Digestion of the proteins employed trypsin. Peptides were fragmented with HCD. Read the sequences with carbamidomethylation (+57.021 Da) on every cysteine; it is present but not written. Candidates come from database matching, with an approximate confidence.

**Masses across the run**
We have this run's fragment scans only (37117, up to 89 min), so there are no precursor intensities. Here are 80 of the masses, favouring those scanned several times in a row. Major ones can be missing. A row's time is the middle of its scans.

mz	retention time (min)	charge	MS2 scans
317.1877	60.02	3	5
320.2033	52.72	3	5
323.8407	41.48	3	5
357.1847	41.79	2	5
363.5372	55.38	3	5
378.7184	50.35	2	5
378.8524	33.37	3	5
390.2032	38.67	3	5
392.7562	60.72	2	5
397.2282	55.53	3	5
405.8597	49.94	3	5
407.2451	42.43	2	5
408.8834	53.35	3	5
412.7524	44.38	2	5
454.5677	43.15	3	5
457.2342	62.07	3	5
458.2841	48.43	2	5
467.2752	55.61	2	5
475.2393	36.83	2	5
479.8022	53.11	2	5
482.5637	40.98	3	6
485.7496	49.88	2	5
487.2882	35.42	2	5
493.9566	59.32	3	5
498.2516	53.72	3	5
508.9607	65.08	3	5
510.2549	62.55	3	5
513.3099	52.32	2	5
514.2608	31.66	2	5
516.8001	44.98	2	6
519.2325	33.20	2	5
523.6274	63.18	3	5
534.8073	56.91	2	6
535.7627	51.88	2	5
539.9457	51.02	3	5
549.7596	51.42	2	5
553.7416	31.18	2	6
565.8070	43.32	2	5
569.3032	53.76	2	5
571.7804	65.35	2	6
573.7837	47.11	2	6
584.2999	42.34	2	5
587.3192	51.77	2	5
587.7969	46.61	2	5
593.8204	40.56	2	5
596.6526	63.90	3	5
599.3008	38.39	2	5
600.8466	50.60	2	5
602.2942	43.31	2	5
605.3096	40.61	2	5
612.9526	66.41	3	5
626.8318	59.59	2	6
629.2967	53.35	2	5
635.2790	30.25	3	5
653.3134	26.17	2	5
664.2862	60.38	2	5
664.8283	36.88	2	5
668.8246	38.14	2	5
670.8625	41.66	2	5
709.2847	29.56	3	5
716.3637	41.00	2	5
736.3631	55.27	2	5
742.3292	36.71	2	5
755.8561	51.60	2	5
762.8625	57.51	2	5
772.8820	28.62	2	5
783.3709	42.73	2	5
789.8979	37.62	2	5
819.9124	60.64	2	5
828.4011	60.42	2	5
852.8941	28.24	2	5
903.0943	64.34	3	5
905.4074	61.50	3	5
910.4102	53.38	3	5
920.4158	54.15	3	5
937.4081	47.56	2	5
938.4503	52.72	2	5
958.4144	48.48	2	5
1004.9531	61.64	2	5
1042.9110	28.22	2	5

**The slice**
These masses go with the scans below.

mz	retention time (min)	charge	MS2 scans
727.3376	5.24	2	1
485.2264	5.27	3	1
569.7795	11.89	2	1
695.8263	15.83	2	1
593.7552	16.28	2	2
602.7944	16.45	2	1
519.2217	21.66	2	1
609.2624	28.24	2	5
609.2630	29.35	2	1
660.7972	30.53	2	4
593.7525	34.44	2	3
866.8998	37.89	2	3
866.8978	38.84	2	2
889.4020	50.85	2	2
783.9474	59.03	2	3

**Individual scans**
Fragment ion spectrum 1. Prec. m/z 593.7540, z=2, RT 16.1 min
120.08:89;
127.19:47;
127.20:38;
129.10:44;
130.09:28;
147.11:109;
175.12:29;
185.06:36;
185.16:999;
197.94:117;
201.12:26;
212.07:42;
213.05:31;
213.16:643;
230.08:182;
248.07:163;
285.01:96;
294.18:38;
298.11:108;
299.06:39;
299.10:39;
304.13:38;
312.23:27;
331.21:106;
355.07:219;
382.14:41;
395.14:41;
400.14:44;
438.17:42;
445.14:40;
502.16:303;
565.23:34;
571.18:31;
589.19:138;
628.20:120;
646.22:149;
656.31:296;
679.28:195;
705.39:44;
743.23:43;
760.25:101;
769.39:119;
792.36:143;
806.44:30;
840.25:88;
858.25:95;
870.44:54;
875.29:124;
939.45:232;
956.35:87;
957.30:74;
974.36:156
Peak labels: y1 at 175.12 | y4 at 565.23 | y5 at 679.28 | y6 at 792.36 | b2 at 248.07 | b3 at 395.14 | imm F at 120.08
Peptide: SCFINTCER
P(correct): 90%

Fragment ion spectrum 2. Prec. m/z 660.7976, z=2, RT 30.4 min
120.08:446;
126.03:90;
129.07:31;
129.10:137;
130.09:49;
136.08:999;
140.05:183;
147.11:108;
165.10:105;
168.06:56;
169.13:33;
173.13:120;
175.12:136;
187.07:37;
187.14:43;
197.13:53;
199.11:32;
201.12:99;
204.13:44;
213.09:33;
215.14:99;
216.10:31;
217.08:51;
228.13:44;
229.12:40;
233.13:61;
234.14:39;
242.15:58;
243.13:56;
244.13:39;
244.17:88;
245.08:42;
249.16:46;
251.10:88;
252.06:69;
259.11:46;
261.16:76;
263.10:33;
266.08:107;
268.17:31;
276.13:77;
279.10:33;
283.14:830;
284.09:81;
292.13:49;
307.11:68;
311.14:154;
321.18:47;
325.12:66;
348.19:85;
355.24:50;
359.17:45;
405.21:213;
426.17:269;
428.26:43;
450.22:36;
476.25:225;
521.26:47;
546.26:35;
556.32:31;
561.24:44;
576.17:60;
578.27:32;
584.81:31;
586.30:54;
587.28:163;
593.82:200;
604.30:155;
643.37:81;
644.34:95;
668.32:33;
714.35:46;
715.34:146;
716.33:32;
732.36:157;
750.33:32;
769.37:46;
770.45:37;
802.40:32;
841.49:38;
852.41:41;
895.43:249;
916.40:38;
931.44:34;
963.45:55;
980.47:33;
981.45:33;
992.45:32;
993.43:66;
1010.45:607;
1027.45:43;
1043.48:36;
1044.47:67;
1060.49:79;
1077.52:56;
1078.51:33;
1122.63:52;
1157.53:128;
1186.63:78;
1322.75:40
Peak labels: y1 at 147.11 | y2 at 204.13 | y3 at 261.16 | y4 at 348.19 | y5 at 405.21 | y6 at 476.25 | y7 at 604.30 | y8 at 732.36 | y9 at 895.43 | y10 at 1010.45 | y11 at 1157.53 | b2 at 311.14 | b3 at 426.17 | y1-H2O at 129.10 | y1-NH3 at 130.09 | y3-NH3 at 244.13 | y7-H2O at 586.30 | y7-NH3 at 587.28 | y8-H2O at 714.35 | y8-NH3 at 715.34 | y10-H2O at 992.45 | y10-NH3 at 993.43 | a2 at 283.14 | internal AG at 129.07 | internal AGS at 216.10 | internal DY-CO at 251.10 | internal FD at 263.10 | internal DY at 279.10 | internal YQ at 292.13 | imm F at 120.08 | imm Y at 136.08
Peptide: YFDYQQAGSGGK
P(correct): 99%

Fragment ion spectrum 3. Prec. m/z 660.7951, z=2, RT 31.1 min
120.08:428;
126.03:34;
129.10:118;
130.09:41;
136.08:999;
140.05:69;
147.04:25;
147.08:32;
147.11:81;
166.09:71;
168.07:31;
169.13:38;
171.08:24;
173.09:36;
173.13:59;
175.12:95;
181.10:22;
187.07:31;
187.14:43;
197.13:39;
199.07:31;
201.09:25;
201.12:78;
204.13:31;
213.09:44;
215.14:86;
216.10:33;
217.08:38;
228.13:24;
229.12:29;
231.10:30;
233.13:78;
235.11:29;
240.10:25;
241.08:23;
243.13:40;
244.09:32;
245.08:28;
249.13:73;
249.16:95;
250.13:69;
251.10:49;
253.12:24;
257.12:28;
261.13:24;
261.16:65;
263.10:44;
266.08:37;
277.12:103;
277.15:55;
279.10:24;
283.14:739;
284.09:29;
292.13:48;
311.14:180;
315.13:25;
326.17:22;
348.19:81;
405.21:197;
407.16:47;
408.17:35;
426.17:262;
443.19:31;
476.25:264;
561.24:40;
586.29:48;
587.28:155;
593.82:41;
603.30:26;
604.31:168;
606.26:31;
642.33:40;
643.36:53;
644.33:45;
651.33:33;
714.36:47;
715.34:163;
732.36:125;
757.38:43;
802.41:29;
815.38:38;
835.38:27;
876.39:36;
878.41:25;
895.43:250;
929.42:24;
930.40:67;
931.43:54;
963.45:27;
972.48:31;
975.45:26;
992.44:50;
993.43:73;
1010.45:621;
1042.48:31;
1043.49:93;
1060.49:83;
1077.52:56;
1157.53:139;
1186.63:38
The same precursor as scan 2. Shared peaks include scan 2's y4, y5, y6, y7, y8, y9, y10 and y11.
Peak labels: y1 at 147.11 | y2 at 204.13 | y3 at 261.16 | y4 at 348.19 | y5 at 405.21 | y6 at 476.25 | y7 at 604.31 | y8 at 732.36 | y9 at 895.43 | y10 at 1010.45 | y11 at 1157.53 | b2 at 311.14 | b3 at 426.17 | y1-H2O at 129.10 | y1-NH3 at 130.09 | y7-H2O at 586.29 | y7-NH3 at 587.28 | y8-H2O at 714.36 | y8-NH3 at 715.34 | y9-NH3 at 878.41 | y10-H2O at 992.44 | y10-NH3 at 993.43 | a2 at 283.14 | internal AGS at 216.10 | internal FD-CO at 235.11 | internal DY-CO at 251.10 | internal QQ at 257.12 | internal FD at 263.10 | internal DY at 279.10 | internal YQ at 292.13 | internal DYQ at 407.16 | imm F at 120.08 | imm Y at 136.08
Peptide: YFDYQQAGSGGK
P(correct): 99%

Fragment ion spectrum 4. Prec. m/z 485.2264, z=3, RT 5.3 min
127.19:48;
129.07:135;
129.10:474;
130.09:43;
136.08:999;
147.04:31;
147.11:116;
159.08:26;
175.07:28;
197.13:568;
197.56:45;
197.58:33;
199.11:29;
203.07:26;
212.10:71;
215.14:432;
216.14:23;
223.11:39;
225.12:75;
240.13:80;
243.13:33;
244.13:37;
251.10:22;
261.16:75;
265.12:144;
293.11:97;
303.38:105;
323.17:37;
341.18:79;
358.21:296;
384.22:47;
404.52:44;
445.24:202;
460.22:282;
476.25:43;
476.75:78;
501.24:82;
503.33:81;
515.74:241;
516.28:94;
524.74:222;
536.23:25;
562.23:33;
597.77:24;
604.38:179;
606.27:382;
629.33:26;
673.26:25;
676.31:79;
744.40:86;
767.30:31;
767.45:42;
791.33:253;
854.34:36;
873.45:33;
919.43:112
Peak labels: y1 at 147.11 | y2 at 261.16 | y3 at 358.21 | y4 at 445.24 | y5 at 516.28 | y6 at 676.31 | y7 at 791.33 | y8 at 919.43 | y8++ at 460.22 | y9++ at 524.74 | y10++ at 606.27 | y10+++ at 404.52 | b2 at 243.13 | y1-H2O at 129.10 | y1-NH3 at 130.09 | y2-NH3 at 244.13 | y3-NH3 at 341.18 | y9-H2O++ at 515.74 | b2-H2O at 225.12 | b5-H2O++ at 323.17 | a2 at 215.14 | internal AS at 159.08 | internal PN at 212.10 | internal YE-CO at 265.12 | internal YE at 293.11 | imm Y at 136.08
Peptide: EIYEKDCASPNK
P(correct): 99%

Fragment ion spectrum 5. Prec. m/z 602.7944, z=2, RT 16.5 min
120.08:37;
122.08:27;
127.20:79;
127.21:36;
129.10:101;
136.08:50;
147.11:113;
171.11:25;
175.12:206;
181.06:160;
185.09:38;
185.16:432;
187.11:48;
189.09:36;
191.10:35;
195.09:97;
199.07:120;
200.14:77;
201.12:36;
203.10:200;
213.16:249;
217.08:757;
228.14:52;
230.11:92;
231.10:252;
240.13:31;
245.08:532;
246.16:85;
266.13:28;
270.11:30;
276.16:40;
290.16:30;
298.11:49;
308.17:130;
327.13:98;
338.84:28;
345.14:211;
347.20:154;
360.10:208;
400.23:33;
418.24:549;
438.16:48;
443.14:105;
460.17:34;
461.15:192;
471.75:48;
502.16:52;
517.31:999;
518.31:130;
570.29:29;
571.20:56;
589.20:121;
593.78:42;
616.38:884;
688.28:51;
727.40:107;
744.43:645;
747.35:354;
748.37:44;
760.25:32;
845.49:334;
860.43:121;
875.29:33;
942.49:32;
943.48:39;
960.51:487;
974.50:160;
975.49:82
Peak labels: y1 at 175.12 | y2 at 246.16 | y3 at 347.20 | y4 at 418.24 | y5 at 517.31 | y6 at 616.38 | y7 at 744.43 | y8 at 845.49 | y9 at 960.51 | b2 at 245.08 | b3 at 360.10 | b4 at 461.15 | b5 at 589.20 | b6 at 688.28 | y4-H2O at 400.23 | y7-NH3 at 727.40 | y9-H2O at 942.49 | y9-NH3 at 943.48 | y9-H2O++ at 471.75 | b4-H2O at 443.14 | b5-H2O at 571.20 | a2 at 217.08 | p-H2O++ at 593.78 | internal VA at 171.11 | internal QV-CO at 200.14 | internal QV at 228.14 | internal TQ at 230.11 | internal DTQ-H2O at 327.13 | internal DTQ at 345.14
Peptide: DEDTQVVATAR
P(correct): 99%

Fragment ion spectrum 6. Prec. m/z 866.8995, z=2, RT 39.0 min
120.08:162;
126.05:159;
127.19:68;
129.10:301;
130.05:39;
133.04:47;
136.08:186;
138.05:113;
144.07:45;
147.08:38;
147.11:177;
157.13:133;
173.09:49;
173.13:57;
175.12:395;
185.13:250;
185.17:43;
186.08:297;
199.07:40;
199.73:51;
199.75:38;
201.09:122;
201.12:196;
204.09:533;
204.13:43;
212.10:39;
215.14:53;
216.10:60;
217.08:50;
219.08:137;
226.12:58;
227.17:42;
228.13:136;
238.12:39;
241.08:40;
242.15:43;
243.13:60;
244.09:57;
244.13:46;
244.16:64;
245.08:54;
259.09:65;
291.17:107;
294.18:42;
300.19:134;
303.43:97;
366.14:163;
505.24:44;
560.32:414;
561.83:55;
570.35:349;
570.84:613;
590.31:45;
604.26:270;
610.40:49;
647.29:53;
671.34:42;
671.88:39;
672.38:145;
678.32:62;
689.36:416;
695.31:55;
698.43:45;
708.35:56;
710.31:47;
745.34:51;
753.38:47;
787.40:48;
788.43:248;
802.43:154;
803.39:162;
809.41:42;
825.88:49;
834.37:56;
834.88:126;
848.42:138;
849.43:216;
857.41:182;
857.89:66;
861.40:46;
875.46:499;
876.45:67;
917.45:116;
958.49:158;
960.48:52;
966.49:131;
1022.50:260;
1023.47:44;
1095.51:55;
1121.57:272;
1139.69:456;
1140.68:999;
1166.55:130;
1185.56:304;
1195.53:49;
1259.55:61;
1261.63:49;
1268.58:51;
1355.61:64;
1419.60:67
Peak labels: y1 at 175.12 | y5 at 560.32 | y6 at 689.36 | y7 at 788.43 | y8 at 875.46 | y9 at 1022.50 | y10 at 1185.56 | y12++ at 710.31 | b2 at 185.13 | y6-H2O at 671.34 | y10-CH4SO at 1121.57 | a2 at 157.13 | p-H2O++ at 857.89 | imm Y at 136.08
Peptide: LAESM(+15.99)YM(+15.99)SVEGSQIR
P(correct): 99%

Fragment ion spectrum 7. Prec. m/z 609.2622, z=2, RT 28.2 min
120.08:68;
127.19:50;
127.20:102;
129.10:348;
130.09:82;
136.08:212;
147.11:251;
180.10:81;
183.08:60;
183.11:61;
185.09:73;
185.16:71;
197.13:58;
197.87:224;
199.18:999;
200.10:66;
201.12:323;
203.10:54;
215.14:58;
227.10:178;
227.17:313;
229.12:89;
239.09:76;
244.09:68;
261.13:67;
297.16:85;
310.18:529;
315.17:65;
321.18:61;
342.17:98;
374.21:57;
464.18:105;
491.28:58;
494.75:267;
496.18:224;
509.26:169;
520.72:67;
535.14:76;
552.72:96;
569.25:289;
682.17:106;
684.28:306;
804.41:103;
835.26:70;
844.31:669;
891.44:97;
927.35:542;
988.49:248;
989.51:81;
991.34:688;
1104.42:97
Peak labels: y1 at 147.11 | y2 at 310.18 | y5 at 569.25 | y6 at 684.28 | y7 at 844.31 | y8 at 991.34 | y8++ at 496.18 | y9 at 1104.42 | y9++ at 552.72 | b2 at 227.17 | b3 at 374.21 | y1-H2O at 129.10 | y1-NH3 at 130.09 | y8-CH4SO at 927.35 | y8-CH4SO++ at 464.18 | y9-CH4SO++ at 520.72 | a2 at 199.18 | internal LM(+15.99) at 261.13 | imm Y at 136.08
Peptide: LLM(+15.99)CDGSDYK
P(correct): 99%

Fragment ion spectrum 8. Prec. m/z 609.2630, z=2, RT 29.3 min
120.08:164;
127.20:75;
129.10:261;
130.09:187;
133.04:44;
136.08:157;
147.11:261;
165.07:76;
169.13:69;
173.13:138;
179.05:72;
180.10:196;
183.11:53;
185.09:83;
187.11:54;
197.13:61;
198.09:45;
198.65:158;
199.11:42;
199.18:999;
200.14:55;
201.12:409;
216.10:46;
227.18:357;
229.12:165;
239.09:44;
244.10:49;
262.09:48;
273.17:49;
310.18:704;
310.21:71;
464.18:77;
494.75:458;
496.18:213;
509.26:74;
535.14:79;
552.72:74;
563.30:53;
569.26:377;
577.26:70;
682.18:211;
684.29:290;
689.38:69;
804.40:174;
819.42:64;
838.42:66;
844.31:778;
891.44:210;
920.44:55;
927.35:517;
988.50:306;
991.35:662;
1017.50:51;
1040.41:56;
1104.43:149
The same precursor as scan 7. Recurring here: that scan's y2, y5, y6, y7, y8, y8++, y9 and y9++.
Peak labels: y1 at 147.11 | y2 at 310.18 | y5 at 569.26 | y6 at 684.29 | y7 at 844.31 | y8 at 991.35 | y8++ at 496.18 | y9 at 1104.43 | y9++ at 552.72 | b2 at 227.18 | y1-H2O at 129.10 | y1-NH3 at 130.09 | y8-CH4SO at 927.35 | y8-CH4SO++ at 464.18 | b3-CH4SO at 310.21 | a2 at 199.18 | p-CH4SO++ at 577.26 | imm C(cam) at 133.04 | imm Y at 136.08
Peptide: LLM(+15.99)CDGSDYK
P(correct): 99%

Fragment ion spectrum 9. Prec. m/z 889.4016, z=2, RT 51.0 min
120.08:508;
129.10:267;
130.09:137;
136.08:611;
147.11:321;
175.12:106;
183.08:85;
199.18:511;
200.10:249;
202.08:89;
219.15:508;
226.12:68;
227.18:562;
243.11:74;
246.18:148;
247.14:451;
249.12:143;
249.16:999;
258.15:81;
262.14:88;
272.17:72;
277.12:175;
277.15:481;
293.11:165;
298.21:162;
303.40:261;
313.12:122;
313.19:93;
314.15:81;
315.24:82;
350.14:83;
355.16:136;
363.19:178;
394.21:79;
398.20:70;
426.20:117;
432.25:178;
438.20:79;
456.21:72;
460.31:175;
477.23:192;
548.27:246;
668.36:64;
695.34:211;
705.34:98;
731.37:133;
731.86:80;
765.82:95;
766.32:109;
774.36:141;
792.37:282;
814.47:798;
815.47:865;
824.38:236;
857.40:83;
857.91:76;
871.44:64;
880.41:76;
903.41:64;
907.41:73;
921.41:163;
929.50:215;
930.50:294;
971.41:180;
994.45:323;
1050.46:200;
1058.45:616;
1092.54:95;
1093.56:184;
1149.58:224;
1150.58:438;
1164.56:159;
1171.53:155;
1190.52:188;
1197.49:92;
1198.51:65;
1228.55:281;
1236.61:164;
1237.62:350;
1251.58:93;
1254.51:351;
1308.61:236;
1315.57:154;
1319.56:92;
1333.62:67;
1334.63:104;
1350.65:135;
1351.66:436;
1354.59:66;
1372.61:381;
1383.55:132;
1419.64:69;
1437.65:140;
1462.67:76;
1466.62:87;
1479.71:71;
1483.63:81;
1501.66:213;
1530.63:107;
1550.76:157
Peak labels: y1 at 147.11 | y3 at 363.19 | y4 at 477.23 | y8 at 971.41 | y9 at 1058.45 | y10 at 1171.53 | y11 at 1228.55 | y12 at 1315.57 | y13 at 1372.61 | y14 at 1501.66 | b2 at 277.15 | y1-H2O at 129.10 | y1-NH3 at 130.09 | y2-H2O at 258.15 | y13-H2O at 1354.59 | y14-H2O at 1483.63 | a2 at 249.16 | internal GSG at 202.08 | internal YEG at 350.14 | imm F at 120.08 | imm Y at 136.08
Peptide: LYEGSGLSMEFSNSEK
P(correct): 99%
Probable co-eluting peptide: ILAQNSGYDPQETIVK (2+, m/z 888.46): b2 at 227.18 | y2 at 246.18 | b3 at 298.21 | y4 at 460.31 | y7 at 814.47 | y8 at 929.50 | y10 at 1149.58 | y11 at 1236.61 | y12 at 1350.65

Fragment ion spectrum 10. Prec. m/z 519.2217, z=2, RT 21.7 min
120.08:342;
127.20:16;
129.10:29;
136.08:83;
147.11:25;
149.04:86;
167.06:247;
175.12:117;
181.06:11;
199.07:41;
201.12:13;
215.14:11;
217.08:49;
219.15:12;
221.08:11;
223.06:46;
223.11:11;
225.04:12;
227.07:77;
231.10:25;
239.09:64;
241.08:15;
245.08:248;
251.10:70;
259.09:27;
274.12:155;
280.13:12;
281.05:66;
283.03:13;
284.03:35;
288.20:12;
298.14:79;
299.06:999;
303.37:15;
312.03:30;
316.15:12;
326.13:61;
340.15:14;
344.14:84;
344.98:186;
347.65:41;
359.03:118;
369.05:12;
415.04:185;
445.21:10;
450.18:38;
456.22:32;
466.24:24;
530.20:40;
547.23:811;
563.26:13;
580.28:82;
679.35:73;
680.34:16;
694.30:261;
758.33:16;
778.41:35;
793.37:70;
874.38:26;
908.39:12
Peak labels: y1 at 175.12 | y3 at 450.18 | y4 at 547.23 | y4++ at 274.12 | y5 at 694.30 | y5++ at 347.65 | y6 at 793.37 | y7 at 908.39 | b2 at 245.08 | b3 at 344.14 | y4-NH3 at 530.20 | b2-H2O at 227.07 | b3-H2O at 326.13 | a2 at 217.08 | a3 at 316.15 | imm F at 120.08
Peptide: EDVFPCDR
P(correct): 99%

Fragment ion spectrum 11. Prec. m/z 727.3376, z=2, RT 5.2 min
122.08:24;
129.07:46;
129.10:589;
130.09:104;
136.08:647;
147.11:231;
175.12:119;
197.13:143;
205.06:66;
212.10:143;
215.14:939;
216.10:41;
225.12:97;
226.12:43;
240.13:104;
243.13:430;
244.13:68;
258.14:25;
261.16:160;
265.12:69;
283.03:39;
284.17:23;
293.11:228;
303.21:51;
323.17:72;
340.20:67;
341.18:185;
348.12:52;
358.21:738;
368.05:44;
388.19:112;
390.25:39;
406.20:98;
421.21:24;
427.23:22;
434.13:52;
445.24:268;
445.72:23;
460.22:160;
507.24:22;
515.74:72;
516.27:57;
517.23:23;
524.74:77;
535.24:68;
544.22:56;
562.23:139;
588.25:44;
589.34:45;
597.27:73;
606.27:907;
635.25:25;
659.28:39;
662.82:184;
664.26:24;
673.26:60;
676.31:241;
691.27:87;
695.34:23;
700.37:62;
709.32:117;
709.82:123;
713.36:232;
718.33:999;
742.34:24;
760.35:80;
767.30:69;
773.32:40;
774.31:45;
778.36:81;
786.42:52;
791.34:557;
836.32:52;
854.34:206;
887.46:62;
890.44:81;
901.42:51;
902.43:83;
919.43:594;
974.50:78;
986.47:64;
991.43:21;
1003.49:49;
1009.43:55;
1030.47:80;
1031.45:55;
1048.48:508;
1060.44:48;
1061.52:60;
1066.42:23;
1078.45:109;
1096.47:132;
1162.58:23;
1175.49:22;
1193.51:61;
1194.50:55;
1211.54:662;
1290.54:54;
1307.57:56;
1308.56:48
Same neutral mass as scan 4, in a different charge state and at about the same time. Recurring here: scan 4's y4, y5, y6, y7, y8, y8++, y9++ and y10++.
Peak labels: y1 at 147.11 | y2 at 261.16 | y3 at 358.21 | y4 at 445.24 | y5 at 516.27 | y6 at 676.31 | y7 at 791.34 | y8 at 919.43 | y8++ at 460.22 | y9 at 1048.48 | y9++ at 524.74 | y10 at 1211.54 | y10++ at 606.27 | y11++ at 662.82 | b2 at 243.13 | b3 at 406.20 | b4 at 535.24 | b6 at 778.36 | b8 at 1009.43 | b9 at 1096.47 | b10 at 1193.51 | b10++ at 597.27 | y1-H2O at 129.10 | y1-NH3 at 130.09 | y2-NH3 at 244.13 | y3-H2O at 340.20 | y3-NH3 at 341.18 | y4-H2O at 427.23 | y6-NH3 at 659.28 | y7-H2O at 773.32 | y7-NH3 at 774.31 | y8-H2O at 901.42 | y9-H2O at 1030.47 | y9-NH3 at 1031.45 | y9-H2O++ at 515.74 | b2-H2O at 225.12 | b3-H2O at 388.19 | b4-H2O at 517.23 | b6-H2O at 760.35 | b8-H2O at 991.43 | b9-H2O at 1078.45 | b10-H2O++ at 588.25 | b11-NH3 at 1290.54 | a2 at 215.14 | p-H2O++ at 718.33 | internal PN at 212.10 | internal EK-H2O at 240.13 | internal EK at 258.14 | internal YE-CO at 265.12 | internal YE at 293.11 | internal YEK at 421.21 | internal DCAS at 434.13 | imm Y at 136.08
Peptide: EIYEKDCASPNK
P(correct): 99%

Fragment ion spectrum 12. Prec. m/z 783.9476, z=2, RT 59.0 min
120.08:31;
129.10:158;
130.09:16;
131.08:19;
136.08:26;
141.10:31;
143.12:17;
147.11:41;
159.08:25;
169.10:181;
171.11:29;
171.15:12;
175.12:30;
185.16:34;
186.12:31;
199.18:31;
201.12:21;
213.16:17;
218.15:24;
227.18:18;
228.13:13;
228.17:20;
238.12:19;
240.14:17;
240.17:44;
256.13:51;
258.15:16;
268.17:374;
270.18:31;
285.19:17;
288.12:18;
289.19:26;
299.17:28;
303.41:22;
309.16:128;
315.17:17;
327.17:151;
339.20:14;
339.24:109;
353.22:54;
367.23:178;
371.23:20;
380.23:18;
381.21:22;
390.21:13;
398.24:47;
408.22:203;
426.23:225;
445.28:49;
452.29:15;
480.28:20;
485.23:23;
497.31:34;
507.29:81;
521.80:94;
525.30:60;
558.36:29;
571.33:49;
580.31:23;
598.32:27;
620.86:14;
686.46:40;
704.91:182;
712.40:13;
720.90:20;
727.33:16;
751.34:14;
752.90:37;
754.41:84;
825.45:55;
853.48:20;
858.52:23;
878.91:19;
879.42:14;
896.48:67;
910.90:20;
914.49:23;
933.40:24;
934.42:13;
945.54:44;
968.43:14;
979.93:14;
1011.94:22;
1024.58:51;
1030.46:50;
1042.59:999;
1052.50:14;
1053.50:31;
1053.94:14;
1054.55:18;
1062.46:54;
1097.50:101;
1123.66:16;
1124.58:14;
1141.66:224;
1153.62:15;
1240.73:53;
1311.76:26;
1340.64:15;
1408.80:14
Peak labels: none made
Peptide: none found

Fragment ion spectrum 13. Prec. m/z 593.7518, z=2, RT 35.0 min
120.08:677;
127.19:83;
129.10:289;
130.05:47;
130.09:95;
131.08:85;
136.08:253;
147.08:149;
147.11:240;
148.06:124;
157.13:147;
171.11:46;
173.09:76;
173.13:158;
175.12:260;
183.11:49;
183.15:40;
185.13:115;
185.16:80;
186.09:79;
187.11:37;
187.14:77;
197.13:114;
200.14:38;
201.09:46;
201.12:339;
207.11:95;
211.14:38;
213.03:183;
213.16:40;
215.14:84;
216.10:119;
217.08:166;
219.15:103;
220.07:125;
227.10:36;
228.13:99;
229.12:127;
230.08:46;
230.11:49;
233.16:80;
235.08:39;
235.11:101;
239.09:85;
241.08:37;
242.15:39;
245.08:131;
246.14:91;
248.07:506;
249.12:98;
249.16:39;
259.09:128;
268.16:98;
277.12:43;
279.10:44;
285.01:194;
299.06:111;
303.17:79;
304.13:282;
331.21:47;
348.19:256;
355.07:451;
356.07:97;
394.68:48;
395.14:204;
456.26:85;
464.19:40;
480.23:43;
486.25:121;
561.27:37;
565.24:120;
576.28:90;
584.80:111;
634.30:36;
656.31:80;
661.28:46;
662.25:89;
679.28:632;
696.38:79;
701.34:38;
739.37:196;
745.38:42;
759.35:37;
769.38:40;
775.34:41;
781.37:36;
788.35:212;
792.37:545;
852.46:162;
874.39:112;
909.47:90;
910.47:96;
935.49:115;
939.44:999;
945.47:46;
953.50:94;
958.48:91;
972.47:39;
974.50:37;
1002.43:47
Same precursor as scan 1, but 19 min later. Shared peaks include scan 1's b2, b3, y1, y4, y5 and y6.
Peak labels: y1 at 175.12 | y3 at 464.19 | y4 at 565.24 | y5 at 679.28 | y6 at 792.37 | y7 at 939.44 | b2 at 248.07 | b3 at 395.14 | y5-H2O at 661.28 | y5-NH3 at 662.25 | y6-NH3 at 775.34 | a2 at 220.07 | imm F at 120.08
Peptide: SCFINTCER
P(correct): 99%

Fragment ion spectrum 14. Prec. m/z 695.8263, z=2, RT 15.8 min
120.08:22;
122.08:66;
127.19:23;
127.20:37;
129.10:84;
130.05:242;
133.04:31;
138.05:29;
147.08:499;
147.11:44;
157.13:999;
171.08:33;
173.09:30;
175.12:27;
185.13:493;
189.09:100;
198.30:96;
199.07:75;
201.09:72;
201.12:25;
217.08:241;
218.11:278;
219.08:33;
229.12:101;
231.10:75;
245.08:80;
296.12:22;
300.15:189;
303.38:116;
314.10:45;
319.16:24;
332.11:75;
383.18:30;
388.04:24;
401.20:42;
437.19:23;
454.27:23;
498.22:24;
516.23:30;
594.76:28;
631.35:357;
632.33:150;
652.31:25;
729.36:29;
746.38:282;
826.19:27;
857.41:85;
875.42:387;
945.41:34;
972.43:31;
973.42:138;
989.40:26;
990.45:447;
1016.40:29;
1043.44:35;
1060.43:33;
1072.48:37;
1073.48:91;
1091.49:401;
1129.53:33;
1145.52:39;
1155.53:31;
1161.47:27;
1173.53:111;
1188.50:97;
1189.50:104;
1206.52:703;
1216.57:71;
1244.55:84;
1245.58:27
Peak labels: y1 at 147.08 | y2 at 218.11 | y3 at 319.16 | y6 at 631.35 | y7 at 746.38 | y8 at 875.42 | y9 at 990.45 | y10 at 1091.49 | y11 at 1206.52 | b2 at 185.13 | b3 at 300.15 | b4 at 401.20 | b5 at 516.23 | b9 at 973.42 | b10 at 1072.48 | b11 at 1173.53 | y1-NH3 at 130.05 | y2-NH3 at 201.09 | y7-NH3 at 729.36 | y8-H2O at 857.41 | y9-H2O at 972.43 | y10-H2O at 1073.48 | y11-H2O at 1188.50 | y11-NH3 at 1189.50 | y11-H2O++ at 594.76 | b5-H2O at 498.22 | b11-H2O at 1155.53 | a2 at 157.13 | internal TA at 173.09 | internal DT-CO at 189.09 | internal DT-H2O at 199.07 | internal VT at 201.12 | internal DT at 217.08 | internal LD at 229.12 | internal DE at 245.08 | internal DTD-H2O at 314.10 | internal DTD at 332.11
Peptide: ALDTDEDGRVTAQ
P(correct): 99%

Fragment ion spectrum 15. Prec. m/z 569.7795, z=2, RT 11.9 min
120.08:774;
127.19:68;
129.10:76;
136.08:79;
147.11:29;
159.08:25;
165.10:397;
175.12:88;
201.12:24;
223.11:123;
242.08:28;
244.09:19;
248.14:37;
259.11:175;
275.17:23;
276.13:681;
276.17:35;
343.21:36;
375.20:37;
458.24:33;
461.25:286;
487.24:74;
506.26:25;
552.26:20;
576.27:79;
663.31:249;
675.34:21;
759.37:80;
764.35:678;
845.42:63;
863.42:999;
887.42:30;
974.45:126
Peak labels: y1 at 175.12 | y2 at 276.17 | y4 at 461.25 | y5 at 576.27 | y6 at 663.31 | y7 at 764.35 | y8 at 863.42 | b2 at 276.13 | b3 at 375.20 | y9-NH3 at 974.45 | y9-H2O++ at 487.24 | b2-NH3 at 259.11 | b4-H2O at 458.24 | a2 at 248.14 | internal VT at 201.12 | imm F at 120.08
Peptide: FQVTSDGQTR
P(correct): 99%

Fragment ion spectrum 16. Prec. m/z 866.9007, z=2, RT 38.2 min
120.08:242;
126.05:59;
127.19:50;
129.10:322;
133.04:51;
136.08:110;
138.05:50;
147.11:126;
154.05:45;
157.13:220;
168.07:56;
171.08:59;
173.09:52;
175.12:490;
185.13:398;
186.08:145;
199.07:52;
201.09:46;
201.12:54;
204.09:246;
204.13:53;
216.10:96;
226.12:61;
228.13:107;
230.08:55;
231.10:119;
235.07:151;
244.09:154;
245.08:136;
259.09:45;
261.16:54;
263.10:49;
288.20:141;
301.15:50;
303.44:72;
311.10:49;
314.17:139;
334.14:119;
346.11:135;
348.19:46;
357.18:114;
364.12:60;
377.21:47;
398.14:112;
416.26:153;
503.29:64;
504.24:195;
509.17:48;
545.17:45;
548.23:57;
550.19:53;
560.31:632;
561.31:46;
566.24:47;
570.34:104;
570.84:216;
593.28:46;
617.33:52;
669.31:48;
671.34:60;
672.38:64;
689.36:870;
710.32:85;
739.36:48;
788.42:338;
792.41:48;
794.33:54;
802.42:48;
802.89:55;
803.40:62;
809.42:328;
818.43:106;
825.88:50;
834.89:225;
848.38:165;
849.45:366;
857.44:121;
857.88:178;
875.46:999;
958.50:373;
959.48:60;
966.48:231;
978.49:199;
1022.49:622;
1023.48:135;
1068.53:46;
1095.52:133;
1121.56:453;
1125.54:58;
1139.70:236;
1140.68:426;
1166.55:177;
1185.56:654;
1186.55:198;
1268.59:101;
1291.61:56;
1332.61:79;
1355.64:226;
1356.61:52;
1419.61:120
Same precursor as scan 6. Shared peaks include that scan's y1, y5, y6, y7, y8, y9, y10 and y12++.
Peak labels: y1 at 175.12 | y2 at 288.20 | y3 at 416.26 | y4 at 503.29 | y5 at 560.31 | y6 at 689.36 | y7 at 788.42 | y8 at 875.46 | y9 at 1022.49 | y10 at 1185.56 | y10++ at 593.28 | y11 at 1332.61 | y12 at 1419.61 | y12++ at 710.32 | b2 at 185.13 | b3 at 314.17 | b5 at 548.23 | y6-H2O at 671.34 | y8-H2O at 857.44 | y9-CH4SO at 958.50 | y10-CH4SO at 1121.56 | y11-CH4SO at 1268.59 | b7-CH4SO at 794.33 | a2 at 157.13 | p-CH4SO++ at 834.89 | p-H2O++ at 857.88 | internal AE-CO at 173.09 | internal AE at 201.09 | internal SQ at 216.10 | internal SM(+15.99) at 235.07 | internal M(+15.99)Y at 311.10 | internal M(+15.99)SV at 334.14 | internal ESM(+15.99)-H2O at 346.11 | internal ESM(+15.99) at 364.12 | internal SM(+15.99)Y at 398.14 | internal SM(+15.99)YM(+15.99) at 545.17 | imm Y at 136.08
Peptide: LAESM(+15.99)YM(+15.99)SVEGSQIR
P(correct): 99%

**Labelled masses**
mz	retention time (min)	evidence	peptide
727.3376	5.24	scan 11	EIYEKDCASPNK
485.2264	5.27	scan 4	EIYEKDCASPNK
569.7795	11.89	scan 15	FQVTSDGQTR
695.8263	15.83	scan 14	ALDTDEDGRVTAQ
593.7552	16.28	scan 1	SCFINTCER
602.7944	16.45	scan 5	DEDTQVVATAR
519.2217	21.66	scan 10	EDVFPCDR
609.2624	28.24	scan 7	LLM(+15.99)CDGSDYK
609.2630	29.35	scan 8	LLM(+15.99)CDGSDYK
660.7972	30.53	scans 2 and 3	YFDYQQAGSGGK
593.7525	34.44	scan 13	SCFINTCER
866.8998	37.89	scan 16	LAESM(+15.99)YM(+15.99)SVEGSQIR
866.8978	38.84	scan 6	LAESM(+15.99)YM(+15.99)SVEGSQIR
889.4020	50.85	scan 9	LYEGSGLSMEFSNSEK
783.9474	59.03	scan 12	not assigned